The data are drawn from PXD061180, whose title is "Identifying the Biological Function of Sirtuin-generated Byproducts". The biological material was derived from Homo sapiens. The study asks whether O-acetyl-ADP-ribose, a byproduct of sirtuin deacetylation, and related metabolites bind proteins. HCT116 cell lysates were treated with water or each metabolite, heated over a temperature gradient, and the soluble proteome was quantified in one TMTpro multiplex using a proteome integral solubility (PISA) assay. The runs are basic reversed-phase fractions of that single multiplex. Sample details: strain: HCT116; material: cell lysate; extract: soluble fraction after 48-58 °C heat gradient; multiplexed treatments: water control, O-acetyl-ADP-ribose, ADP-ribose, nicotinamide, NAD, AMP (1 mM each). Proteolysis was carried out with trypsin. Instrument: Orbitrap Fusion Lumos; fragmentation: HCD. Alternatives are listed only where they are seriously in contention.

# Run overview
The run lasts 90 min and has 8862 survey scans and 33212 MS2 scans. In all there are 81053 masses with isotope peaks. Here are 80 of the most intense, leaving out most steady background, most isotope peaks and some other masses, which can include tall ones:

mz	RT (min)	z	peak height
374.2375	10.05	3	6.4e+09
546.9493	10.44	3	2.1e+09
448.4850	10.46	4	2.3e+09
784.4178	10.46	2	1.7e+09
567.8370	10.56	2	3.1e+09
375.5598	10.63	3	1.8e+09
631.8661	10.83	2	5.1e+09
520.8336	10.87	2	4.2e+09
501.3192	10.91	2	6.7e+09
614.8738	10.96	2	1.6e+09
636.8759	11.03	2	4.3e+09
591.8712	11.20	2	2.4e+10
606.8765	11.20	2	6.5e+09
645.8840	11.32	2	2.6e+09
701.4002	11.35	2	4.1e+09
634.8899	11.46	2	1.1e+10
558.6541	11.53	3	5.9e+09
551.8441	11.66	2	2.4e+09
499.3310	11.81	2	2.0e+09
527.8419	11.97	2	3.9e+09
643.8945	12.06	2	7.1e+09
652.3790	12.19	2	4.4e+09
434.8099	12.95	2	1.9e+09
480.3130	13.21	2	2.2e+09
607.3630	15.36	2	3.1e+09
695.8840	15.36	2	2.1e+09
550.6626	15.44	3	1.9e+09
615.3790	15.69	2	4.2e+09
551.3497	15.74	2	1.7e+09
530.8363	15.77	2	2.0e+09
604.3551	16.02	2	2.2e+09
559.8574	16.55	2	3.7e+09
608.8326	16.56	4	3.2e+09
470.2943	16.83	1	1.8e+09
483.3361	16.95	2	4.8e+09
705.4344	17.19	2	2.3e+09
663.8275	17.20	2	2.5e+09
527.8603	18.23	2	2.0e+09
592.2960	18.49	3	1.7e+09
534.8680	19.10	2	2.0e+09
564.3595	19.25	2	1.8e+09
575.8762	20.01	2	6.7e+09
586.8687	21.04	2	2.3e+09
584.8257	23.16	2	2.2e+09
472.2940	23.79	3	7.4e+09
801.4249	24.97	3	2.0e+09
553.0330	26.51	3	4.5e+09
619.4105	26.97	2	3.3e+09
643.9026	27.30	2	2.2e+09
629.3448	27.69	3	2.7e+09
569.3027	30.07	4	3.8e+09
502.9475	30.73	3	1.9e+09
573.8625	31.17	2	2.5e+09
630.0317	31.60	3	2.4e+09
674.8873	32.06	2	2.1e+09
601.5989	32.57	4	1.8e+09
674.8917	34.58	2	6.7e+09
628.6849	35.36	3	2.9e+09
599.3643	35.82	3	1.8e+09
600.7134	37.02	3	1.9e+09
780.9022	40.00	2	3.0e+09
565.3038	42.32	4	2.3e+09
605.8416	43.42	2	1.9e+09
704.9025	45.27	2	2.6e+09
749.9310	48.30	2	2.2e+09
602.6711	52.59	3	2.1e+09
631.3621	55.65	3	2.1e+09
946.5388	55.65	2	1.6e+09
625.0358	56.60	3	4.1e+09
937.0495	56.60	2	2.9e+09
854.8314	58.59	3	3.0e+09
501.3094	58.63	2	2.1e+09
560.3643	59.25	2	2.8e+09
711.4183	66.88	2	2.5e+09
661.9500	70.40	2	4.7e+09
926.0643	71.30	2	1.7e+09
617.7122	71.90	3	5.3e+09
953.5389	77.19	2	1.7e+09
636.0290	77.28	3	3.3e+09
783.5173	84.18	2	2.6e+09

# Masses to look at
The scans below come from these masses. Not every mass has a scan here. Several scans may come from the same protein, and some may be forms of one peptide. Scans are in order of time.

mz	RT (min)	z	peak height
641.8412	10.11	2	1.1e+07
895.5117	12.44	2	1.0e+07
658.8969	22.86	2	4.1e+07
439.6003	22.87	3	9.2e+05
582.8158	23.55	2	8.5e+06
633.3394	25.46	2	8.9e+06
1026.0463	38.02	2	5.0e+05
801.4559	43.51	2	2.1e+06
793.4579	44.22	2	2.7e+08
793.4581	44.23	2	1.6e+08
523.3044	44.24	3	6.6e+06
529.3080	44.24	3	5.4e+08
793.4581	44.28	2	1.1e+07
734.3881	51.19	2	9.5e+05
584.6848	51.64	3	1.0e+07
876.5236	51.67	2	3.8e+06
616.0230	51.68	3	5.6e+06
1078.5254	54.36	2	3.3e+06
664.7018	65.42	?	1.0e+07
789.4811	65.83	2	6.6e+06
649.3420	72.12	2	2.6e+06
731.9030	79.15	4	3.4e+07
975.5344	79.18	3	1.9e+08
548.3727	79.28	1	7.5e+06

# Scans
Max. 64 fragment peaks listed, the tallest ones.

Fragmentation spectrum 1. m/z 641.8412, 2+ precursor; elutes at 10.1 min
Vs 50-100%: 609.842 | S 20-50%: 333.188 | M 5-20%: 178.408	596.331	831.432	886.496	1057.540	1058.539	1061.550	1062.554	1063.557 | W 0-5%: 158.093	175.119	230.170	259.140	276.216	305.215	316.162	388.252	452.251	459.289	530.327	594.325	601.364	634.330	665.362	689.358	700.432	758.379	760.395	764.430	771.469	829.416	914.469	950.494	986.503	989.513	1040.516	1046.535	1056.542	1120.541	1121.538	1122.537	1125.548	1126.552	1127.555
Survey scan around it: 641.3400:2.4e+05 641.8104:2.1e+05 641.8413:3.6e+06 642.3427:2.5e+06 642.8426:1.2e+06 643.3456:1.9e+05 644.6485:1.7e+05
Sequences that fit: {"(+304.21)-M(+15.99)AAAVADGTR": "99%"}
Protein: A-kinase anchor protein 12 (AKAP12, Q02952)
Labelled peaks:
609.842,parent-CH4SO(2+)
333.188,y3
886.496,b7-CH4SO
831.432,y9
175.119,y1
950.494,b7
601.364,b4-CH4SO
700.432,b5-CH4SO
665.362,b4
760.395,y8
989.513,b8-H2O
764.430,b5
771.469,b6-CH4SO
530.327,b3-CH4SO
259.140,y2-NH3
316.162,y3-NH3
158.093,y1-NH3
689.358,y7
594.325,b3
305.215,whole tag
459.289,b2-CH4SO
452.251,b1

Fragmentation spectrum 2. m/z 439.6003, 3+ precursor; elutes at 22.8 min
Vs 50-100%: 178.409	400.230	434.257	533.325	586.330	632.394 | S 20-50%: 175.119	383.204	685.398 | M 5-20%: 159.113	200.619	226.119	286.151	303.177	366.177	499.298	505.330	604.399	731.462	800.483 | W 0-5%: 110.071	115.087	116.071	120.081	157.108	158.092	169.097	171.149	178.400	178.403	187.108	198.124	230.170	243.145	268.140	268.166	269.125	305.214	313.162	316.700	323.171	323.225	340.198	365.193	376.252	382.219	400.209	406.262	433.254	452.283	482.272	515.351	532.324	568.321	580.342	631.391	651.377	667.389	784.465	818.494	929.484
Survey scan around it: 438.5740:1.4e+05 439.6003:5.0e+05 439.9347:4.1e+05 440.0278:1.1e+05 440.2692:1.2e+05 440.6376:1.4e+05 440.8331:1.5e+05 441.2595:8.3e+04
Sequences that fit: {"(+304.21)-EVVVSVPQR": "99%"}
Protein: Nuclear pore membrane glycoprotein 210 (NUP210, Q8TEM1)
Labelled peaks:
533.325,b2
400.230,y3
586.330,y5
434.257,b1
632.394,b3
685.398,y6
383.204,y3-NH3
175.119,y1
505.330,a2
226.119,internal PQ
800.483,b5-H2O
499.298,y4
200.619,y3(2+)
159.113,internal VS-CO
604.399,a3
286.151,y2-NH3
731.462,b4
303.177,y2
406.262,a1
187.108,internal VS
169.097,internal VS-H2O
818.494,b5
198.124,internal PQ-CO
305.214,whole tag
382.219,y3-H2O
158.092,y1-NH3
482.272,y4-NH3
784.465,y7
568.321,y5-H2O
667.389,y6-H2O
157.108,y1-H2O

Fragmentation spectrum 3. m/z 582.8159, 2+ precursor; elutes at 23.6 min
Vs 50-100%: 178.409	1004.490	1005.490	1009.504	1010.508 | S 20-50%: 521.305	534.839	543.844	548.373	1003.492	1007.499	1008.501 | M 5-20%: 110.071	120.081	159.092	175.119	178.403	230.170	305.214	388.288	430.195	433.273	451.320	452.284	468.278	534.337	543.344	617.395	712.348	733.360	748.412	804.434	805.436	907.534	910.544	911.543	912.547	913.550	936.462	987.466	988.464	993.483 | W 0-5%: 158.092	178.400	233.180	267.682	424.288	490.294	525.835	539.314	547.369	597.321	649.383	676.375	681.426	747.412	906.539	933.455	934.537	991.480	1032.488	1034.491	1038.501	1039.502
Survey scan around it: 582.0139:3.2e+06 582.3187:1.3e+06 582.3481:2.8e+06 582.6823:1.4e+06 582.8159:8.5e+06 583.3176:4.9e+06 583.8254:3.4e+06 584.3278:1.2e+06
Sequences that fit: {"(+304.21)-QGWAGWR": "75%"}
Protein: A-kinase anchor protein 12 (AKAP12, Q02952), if the peptide is right
Labelled peaks:
175.119,y1
305.214,whole tag
159.092,immonium W
433.273,b1
804.434,b5
158.092,y1-NH3
676.375,b3
747.412,b4
490.294,b2

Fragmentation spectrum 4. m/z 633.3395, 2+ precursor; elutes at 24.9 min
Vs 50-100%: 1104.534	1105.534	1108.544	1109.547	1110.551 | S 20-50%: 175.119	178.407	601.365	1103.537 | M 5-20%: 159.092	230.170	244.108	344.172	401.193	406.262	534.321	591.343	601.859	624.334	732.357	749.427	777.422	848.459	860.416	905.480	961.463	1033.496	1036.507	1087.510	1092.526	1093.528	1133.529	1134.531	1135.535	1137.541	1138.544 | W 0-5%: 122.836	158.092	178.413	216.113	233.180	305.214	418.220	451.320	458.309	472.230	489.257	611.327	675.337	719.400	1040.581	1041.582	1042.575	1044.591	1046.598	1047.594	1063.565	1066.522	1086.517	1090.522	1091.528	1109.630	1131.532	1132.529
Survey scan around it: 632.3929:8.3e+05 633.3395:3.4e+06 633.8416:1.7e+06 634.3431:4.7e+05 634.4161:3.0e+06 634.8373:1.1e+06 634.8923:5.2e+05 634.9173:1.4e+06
Sequences that fit: {"(+304.21)-TQGWAGWR": "99%"}
Protein: A-kinase anchor protein 12 (AKAP12, Q02952)
Labelled peaks:
175.119,y1
905.480,b6
159.092,immonium W
848.459,b5
777.422,b4
591.343,b3
860.416,y7
344.172,y2-NH3
732.357,y6
749.427,a4
406.262,b1
534.321,b2
401.193,y3-NH3
624.334,parent-H2O(2+)
472.230,y4-NH3
489.257,y4
305.214,whole tag
418.220,y3
158.092,y1-NH3
675.337,y5

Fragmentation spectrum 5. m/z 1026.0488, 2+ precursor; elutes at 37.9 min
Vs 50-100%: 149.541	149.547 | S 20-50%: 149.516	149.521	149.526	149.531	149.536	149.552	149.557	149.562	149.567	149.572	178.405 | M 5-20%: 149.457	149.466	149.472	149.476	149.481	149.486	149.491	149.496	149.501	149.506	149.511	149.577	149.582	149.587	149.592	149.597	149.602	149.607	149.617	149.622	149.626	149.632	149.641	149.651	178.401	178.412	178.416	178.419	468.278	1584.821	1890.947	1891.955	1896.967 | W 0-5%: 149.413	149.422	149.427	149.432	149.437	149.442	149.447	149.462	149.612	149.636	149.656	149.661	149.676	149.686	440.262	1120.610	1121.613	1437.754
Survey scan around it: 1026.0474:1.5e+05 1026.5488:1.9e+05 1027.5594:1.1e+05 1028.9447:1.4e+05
Sequences that fit: {"(+304.21)-YFAASSPTSPNALPPAR": "50%"}
Protein: Nuclear pore membrane glycoprotein 210 (NUP210, Q8TEM1), if the peptide is right
Labelled peaks:
468.278,b1
440.262,y4
1121.613,y11 M+1
1120.610,y11

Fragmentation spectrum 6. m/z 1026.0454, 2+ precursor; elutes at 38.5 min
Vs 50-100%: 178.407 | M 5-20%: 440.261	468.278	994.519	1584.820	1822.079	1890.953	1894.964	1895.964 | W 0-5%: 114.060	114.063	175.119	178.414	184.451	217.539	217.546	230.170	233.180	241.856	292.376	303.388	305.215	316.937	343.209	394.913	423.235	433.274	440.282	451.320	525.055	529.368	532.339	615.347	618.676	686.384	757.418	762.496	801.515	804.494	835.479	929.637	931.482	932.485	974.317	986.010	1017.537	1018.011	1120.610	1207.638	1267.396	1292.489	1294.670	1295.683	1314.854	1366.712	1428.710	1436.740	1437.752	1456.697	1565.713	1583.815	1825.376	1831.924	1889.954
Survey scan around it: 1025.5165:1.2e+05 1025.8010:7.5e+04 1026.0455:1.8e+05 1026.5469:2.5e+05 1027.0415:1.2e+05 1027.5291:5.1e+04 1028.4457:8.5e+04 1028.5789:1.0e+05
Sequences that fit: {"(+304.21)-YFAASSPTSPNALPPAR": "99%"}
Protein: Nuclear pore membrane glycoprotein 210 (NUP210, Q8TEM1)
Labelled peaks:
468.278,b1
440.261,y4
615.347,b2
686.384,b3
1120.610,y11
423.235,y4-NH3
757.418,b4
440.282,a1
931.482,b6
175.119,y1
1583.815,y16
1017.537,parent-NH3(2+)
1207.638,y12
1294.670,y13
305.215,whole tag
1436.740,y15
835.479,y8
343.209,y3

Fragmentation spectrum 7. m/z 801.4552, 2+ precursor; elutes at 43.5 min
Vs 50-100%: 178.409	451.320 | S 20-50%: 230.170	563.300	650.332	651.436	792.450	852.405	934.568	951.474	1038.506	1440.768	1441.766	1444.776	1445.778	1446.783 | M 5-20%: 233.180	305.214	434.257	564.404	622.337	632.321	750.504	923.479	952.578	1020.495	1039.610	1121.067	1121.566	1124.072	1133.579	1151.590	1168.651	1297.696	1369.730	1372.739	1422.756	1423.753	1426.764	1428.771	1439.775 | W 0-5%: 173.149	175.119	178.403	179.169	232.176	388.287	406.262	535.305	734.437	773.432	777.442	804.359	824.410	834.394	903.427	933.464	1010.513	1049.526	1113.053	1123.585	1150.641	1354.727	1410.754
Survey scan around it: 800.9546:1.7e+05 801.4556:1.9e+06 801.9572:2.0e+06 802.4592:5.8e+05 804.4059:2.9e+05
Sequences that fit: {"(+304.21)-EESW(+15.99)VSIK(+304.21)": "90%"}
Protein: A-kinase anchor protein 12 (AKAP12, Q02952)
Labelled peaks:
451.320,y1
651.436,y3
934.568,y5-H2O
792.450,parent-H2O(2+)
951.474,b5
650.332,b3
852.405,b4
1038.506,b6
563.300,b2
564.404,y2
434.257,b1
1133.579,b7-H2O
1151.590,b7
750.504,y4
1020.495,b6-H2O
305.214,whole tag
1039.610,y6
923.479,a5
1168.651,y7
622.337,a3
952.578,y5
632.321,b3-H2O
406.262,a1
535.305,a2
933.464,b5-H2O
824.410,a4
834.394,b4-H2O
1010.513,a6
1150.641,y7-H2O

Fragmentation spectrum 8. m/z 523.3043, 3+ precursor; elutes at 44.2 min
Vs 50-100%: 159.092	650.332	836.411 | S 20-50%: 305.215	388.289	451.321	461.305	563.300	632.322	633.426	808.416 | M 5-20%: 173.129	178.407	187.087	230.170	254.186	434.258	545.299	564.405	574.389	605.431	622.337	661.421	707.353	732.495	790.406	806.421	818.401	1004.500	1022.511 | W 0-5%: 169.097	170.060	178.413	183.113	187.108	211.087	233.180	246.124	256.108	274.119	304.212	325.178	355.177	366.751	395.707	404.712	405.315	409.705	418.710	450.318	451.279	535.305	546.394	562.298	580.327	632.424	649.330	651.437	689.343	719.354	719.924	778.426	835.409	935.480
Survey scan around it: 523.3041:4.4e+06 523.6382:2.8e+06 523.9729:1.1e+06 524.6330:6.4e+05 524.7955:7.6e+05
Against scan 7, the neutral mass is about 34.00 Da lighter. Shared peaks include scan 7's b1, b2, b3, y1 and y2. Moved by the same mass: that scan's b6 to 1004.500.
Sequences that fit: {"(+304.21)-EESWVS(-18.01)IK(+304.21)": "85%"}
Protein: A-kinase anchor protein 12 (AKAP12, Q02952)
Labelled peaks:
650.332,b3
159.092,immonium W
836.411,b4
633.426,y3
451.321,y1
305.215,whole tag
563.300,b2
632.322,b3-H2O
808.416,a4
434.258,b1
732.495,y4
818.401,b4-H2O
1004.500,b6
622.337,a3
564.405,y2
535.305,a2
546.394,y2-H2O
935.480,b5
274.119,internal SW
451.279,y5-NH3(2+)
256.108,internal SW-H2O
246.124,internal SW-CO
366.751,y4(2+)
355.177,internal WVS(-18.01)
183.113,internal S(-18.01)I
169.097,internal VS(-18.01)

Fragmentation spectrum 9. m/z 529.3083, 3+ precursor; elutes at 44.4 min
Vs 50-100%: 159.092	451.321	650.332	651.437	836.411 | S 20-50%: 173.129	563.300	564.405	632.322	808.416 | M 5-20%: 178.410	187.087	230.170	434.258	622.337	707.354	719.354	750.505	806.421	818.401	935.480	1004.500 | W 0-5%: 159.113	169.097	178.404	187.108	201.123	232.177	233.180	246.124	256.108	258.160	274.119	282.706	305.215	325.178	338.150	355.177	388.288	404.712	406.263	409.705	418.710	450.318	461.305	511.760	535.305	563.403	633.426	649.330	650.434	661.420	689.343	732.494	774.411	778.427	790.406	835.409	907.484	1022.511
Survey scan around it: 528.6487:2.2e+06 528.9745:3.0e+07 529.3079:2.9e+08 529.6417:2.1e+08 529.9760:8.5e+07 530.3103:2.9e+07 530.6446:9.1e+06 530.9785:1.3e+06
Relative to scan 7, this peptide measures about 15.99 Da lighter. Shared peaks include scan 7's b1, b2, b3, y1, y2, y3 and y4. Shifted by that mass: scan 7's b4 to 836.411, b5 to 935.480, b6 to 1022.511.
Sequences that fit: {"(+304.21)-EESWVSIK(+304.21)": "99%"}
Protein: A-kinase anchor protein 12 (AKAP12, Q02952)
Labelled peaks:
451.321,y1
650.332,b3
651.437,y3
836.411,b4
159.092,immonium W
808.416,a4
564.405,y2
563.300,b2
632.322,b3-H2O
173.129,internal SI-CO
1004.500,b6-H2O
818.401,b4-H2O
434.258,b1
750.505,y4
935.480,b5
622.337,a3
1022.511,b6
305.215,whole tag
633.426,y3-H2O
282.706,y2(2+)
274.119,internal SW
535.305,a2
187.108,internal VS
256.108,internal SW-H2O
201.123,internal SI
246.124,internal SW-CO
159.113,internal VS-CO
169.097,internal VS-H2O
907.484,a5
732.494,y4-H2O
406.263,a1

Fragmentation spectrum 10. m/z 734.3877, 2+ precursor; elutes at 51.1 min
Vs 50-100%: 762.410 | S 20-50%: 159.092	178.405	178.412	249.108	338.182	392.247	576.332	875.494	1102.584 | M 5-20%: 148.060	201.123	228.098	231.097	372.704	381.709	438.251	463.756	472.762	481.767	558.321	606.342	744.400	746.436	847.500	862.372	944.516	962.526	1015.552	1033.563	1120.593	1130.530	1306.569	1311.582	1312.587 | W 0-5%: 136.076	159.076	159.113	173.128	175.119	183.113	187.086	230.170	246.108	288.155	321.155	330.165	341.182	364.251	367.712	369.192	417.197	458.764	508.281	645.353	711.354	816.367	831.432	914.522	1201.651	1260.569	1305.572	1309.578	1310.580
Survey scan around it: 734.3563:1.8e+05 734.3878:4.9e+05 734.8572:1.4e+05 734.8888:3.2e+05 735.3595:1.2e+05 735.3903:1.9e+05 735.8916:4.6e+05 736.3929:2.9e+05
Sequences that fit: {"(+304.21)-SPSWISASVTE": "99%"}
Protein: A-kinase anchor protein 12 (AKAP12, Q02952)
Labelled peaks:
762.410,b4
576.332,b3
875.494,b5
1102.584,b8-H2O
249.108,y2
159.092,immonium W
392.247,b1
228.098,internal SAS-H2O
962.526,b6
558.321,b3-H2O
744.400,b4-H2O
201.123,internal IS
1120.593,b8
148.060,y1
1033.563,b7
944.516,b6-H2O
847.500,a5
231.097,y2-H2O
1015.552,b7-H2O
288.155,internal SVT
246.108,internal SAS
183.113,internal IS-H2O
417.197,y4-H2O
330.165,y3-H2O
173.128,internal IS-CO
159.076,internal SA
1201.651,b9-H2O
364.251,a1

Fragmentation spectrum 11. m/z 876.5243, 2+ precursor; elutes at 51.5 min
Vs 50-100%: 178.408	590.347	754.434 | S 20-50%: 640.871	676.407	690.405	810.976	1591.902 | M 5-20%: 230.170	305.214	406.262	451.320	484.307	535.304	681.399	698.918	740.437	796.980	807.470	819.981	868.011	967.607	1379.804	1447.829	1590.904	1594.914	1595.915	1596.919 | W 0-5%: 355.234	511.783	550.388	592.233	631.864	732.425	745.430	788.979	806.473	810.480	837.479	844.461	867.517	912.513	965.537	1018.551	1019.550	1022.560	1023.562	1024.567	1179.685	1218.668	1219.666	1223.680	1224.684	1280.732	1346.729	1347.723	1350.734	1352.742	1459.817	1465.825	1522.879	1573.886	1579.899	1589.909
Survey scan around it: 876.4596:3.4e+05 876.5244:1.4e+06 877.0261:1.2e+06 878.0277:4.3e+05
Sequences that fit: {"(+304.21)-TEK(+304.21)PDTVQLL": "99%"}
Protein: A-kinase anchor protein 12 (AKAP12, Q02952)
Labelled peaks:
754.434,b8(2+)
590.347,b5(2+)
690.405,b7(2+)
810.976,b9(2+)
640.871,b6(2+)
967.607,b3
868.011,parent-NH3(2+)
305.214,whole tag
535.304,b2
406.262,b1
1379.804,b7
681.399,b7-H2O(2+)
1280.732,b6
1179.685,b5
355.234,y3-H2O
867.517,parent-H2O(2+)
745.430,b8-H2O(2+)
631.864,b6-H2O(2+)

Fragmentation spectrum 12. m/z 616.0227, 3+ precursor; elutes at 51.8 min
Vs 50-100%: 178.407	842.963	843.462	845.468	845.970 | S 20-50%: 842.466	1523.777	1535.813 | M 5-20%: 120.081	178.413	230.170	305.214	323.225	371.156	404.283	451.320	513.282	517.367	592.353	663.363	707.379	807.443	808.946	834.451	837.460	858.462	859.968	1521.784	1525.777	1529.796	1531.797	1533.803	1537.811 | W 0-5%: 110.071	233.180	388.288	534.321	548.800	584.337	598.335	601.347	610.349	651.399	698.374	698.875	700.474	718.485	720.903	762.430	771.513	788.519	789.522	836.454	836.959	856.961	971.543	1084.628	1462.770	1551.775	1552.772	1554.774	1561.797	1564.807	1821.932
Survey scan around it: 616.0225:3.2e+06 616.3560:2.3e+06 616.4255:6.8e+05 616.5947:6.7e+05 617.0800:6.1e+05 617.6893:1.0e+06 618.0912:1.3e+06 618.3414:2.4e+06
Sequences that fit: not identified

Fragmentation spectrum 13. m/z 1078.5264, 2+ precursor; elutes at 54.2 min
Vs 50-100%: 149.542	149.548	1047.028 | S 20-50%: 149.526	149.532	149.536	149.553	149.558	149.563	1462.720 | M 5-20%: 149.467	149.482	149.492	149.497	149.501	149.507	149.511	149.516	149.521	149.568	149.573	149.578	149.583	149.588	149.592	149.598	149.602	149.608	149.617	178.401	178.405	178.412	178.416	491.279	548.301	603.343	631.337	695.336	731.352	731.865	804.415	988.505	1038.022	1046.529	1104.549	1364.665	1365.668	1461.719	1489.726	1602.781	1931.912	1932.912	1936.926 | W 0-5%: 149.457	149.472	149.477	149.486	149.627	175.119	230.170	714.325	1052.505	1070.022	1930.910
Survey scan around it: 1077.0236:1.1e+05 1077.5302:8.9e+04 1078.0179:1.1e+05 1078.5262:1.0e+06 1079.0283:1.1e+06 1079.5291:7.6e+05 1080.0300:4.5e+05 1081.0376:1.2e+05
Sequences that fit: {"(+304.21)-GEGM(+15.99)PPYPYLPGIC(+57.02)ER": "90%"}
Protein: Anaphase-promoting complex subunit 1 (ANAPC1, Q9H1A4)
Labelled peaks:
1461.719,y12
1104.549,y9
731.352,y6
1046.529,parent-CH4SO(2+)
695.336,b4
631.337,b4-CH4SO
548.301,b3
491.279,b2
988.505,b7-CH4SO
1365.668,y11 M+1
1364.665,y11
175.119,y1
1070.022,parent-NH3(2+)
714.325,y6-NH3
1052.505,b7

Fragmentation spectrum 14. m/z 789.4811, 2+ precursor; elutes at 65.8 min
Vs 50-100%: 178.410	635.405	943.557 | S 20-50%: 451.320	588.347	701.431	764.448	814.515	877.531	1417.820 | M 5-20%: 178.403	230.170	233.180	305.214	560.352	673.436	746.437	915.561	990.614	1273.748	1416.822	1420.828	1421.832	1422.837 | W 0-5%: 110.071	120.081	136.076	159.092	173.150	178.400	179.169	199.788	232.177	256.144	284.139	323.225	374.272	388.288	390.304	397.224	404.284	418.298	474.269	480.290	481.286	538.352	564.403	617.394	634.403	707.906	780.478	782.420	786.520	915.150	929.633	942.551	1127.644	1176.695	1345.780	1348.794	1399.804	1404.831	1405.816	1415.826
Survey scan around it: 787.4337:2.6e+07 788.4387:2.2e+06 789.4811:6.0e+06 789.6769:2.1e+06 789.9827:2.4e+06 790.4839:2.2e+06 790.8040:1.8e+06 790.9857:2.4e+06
Sequences that fit: {"(+304.21)-PWILEPSK(+304.21)": "99%"}
Protein: Nuclear pore membrane glycoprotein 210 (NUP210, Q8TEM1)
Labelled peaks:
635.405,y3
943.557,b5
701.431,b3
814.515,b4
588.347,b2
877.531,y5
764.448,y4
451.320,y1
560.352,a2
305.214,whole tag
673.436,a3
746.437,y4-H2O
990.614,y6
915.561,a5
538.352,y2
1176.695,y7
617.394,y3-H2O
786.520,a4
780.478,parent-H2O(2+)
1127.644,b7
374.272,a1
159.092,immonium W

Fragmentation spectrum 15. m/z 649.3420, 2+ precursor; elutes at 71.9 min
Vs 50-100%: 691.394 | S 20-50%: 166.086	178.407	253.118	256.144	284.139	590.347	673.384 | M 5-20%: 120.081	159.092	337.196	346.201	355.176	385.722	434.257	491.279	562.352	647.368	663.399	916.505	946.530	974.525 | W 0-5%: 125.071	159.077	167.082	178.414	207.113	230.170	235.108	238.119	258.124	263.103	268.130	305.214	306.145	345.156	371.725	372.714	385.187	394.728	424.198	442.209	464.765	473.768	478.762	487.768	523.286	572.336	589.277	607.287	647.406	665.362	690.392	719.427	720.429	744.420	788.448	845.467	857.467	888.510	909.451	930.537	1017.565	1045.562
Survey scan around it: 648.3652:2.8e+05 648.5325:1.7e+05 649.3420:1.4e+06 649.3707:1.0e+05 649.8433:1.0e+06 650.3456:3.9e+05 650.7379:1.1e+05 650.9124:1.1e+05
Sequences that fit: {"(+304.21)-EGVTPWASF": "99%"}
Protein: A-kinase anchor protein 12 (AKAP12, Q02952)
Labelled peaks:
691.394,b4
673.384,b4-H2O
590.347,b3
284.139,internal PW
256.144,internal PW-CO
166.086,y1
253.118,y2
562.352,a3
491.279,b2
355.176,internal PWA
974.525,b6
946.530,a6
434.257,b1
120.081,immonium F
159.092,immonium W
663.399,a4
607.287,y5
159.077,internal AS
235.108,y2-H2O
442.209,internal PWAS
1045.562,b7
306.145,y3-H2O
385.187,internal TPW
305.214,whole tag
589.277,y5-H2O
788.448,b5
258.124,internal WA
345.156,internal WAS
1017.565,a7
572.336,b3-H2O

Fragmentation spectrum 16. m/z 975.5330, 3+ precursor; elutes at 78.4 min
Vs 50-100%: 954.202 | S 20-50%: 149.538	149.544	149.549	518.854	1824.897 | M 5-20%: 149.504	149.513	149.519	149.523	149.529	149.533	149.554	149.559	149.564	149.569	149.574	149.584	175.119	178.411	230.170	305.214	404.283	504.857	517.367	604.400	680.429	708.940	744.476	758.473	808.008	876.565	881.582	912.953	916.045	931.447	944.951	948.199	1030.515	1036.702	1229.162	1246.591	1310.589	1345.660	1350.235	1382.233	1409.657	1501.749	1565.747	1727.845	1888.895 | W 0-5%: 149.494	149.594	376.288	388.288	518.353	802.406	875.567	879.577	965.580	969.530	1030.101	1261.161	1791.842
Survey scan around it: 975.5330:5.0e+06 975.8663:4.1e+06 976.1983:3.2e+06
Sequences that fit: {"(+304.21)-VLSK(+304.21)PPEGVVSEVEM(+15.99)LSSQER": "99%"}
Protein: A-kinase anchor protein 12 (AKAP12, Q02952)
Labelled peaks:
954.202,parent-CH4SO(3+)
518.854,b4(2+)
1824.897,y17-CH4SO
404.283,b1
1888.895,y17
758.473,b9(2+)
808.008,b10(2+)
680.429,b7(2+)
1246.591,y11-CH4SO
1501.749,y14-CH4SO
912.953,y17-CH4SO(2+)
1036.702,b4
517.367,b2
916.045,b12(2+)
1345.660,y12-CH4SO
175.119,y1
708.940,b8(2+)
944.951,y17(2+)
305.214,whole tag
1310.589,y11
1727.845,y16-CH4SO
1229.162,y20-CH4SO(2+)
1409.657,y12
1565.747,y14
604.400,b3
931.447,y8-CH4SO
1030.515,y9-CH4SO
1030.101,b14(2+)
802.406,y7-CH4SO
965.580,b13(2+)
969.530,parent-H2O(3+)
376.288,a1
1261.161,y20(2+)
1791.842,y16

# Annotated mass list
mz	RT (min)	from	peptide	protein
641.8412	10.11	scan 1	(+304.21)-M(+15.99)AAAVADGTR	AKAP12
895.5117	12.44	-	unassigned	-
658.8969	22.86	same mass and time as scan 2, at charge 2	(+304.21)-EVVVSVPQR	NUP210
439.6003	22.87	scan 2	(+304.21)-EVVVSVPQR	NUP210
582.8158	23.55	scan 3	(+304.21)-QGWAGWR (uncertain)	AKAP12, if the peptide is right
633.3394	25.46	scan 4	(+304.21)-TQGWAGWR	AKAP12
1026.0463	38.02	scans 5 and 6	(+304.21)-YFAASSPTSPNALPPAR	NUP210
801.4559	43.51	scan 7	(+304.21)-EESW(+15.99)VSIK(+304.21)	AKAP12
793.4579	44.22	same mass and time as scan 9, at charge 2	(+304.21)-EESWVSIK(+304.21)	AKAP12
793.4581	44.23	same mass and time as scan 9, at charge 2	(+304.21)-EESWVSIK(+304.21)	AKAP12
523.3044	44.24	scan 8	(+304.21)-EESWVS(-18.01)IK(+304.21)	AKAP12
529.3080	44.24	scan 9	(+304.21)-EESWVSIK(+304.21)	AKAP12
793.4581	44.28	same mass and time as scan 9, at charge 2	(+304.21)-EESWVSIK(+304.21)	AKAP12
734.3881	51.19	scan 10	(+304.21)-SPSWISASVTE	AKAP12
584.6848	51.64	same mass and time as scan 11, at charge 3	(+304.21)-TEK(+304.21)PDTVQLL	AKAP12
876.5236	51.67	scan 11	(+304.21)-TEK(+304.21)PDTVQLL	AKAP12
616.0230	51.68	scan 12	unassigned	-
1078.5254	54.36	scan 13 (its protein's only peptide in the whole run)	(+304.21)-GEGM(+15.99)PPYPYLPGIC(+57.02)ER	ANAPC1 (rests on one peptide)
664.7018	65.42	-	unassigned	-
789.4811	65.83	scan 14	(+304.21)-PWILEPSK(+304.21)	NUP210
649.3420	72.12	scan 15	(+304.21)-EGVTPWASF	AKAP12
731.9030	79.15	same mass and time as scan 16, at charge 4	(+304.21)-VLSK(+304.21)PPEGVVSEVEM(+15.99)LSSQER	AKAP12
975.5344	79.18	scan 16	(+304.21)-VLSK(+304.21)PPEGVVSEVEM(+15.99)LSSQER	AKAP12
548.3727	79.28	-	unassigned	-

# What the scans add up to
- Scans 1, 4, 7, 8, 9, 10, 11, 15 and 16: 7 peptides of A-kinase anchor protein 12 (AKAP12, Q02952). These scans cover residues 190-199, 301-308, 488-508, 605-613, 801-808, 892-901 and 910-920 of its 1782 residues. Scan 3 may belong here too.
- Scans 2, 6 and 14: 3 peptides of Nuclear pore membrane glycoprotein 210 (NUP210, Q8TEM1). These scans cover residues 670-677, 1548-1556 and 1855-1871 of its 1887 residues. Scan 5 may belong here too.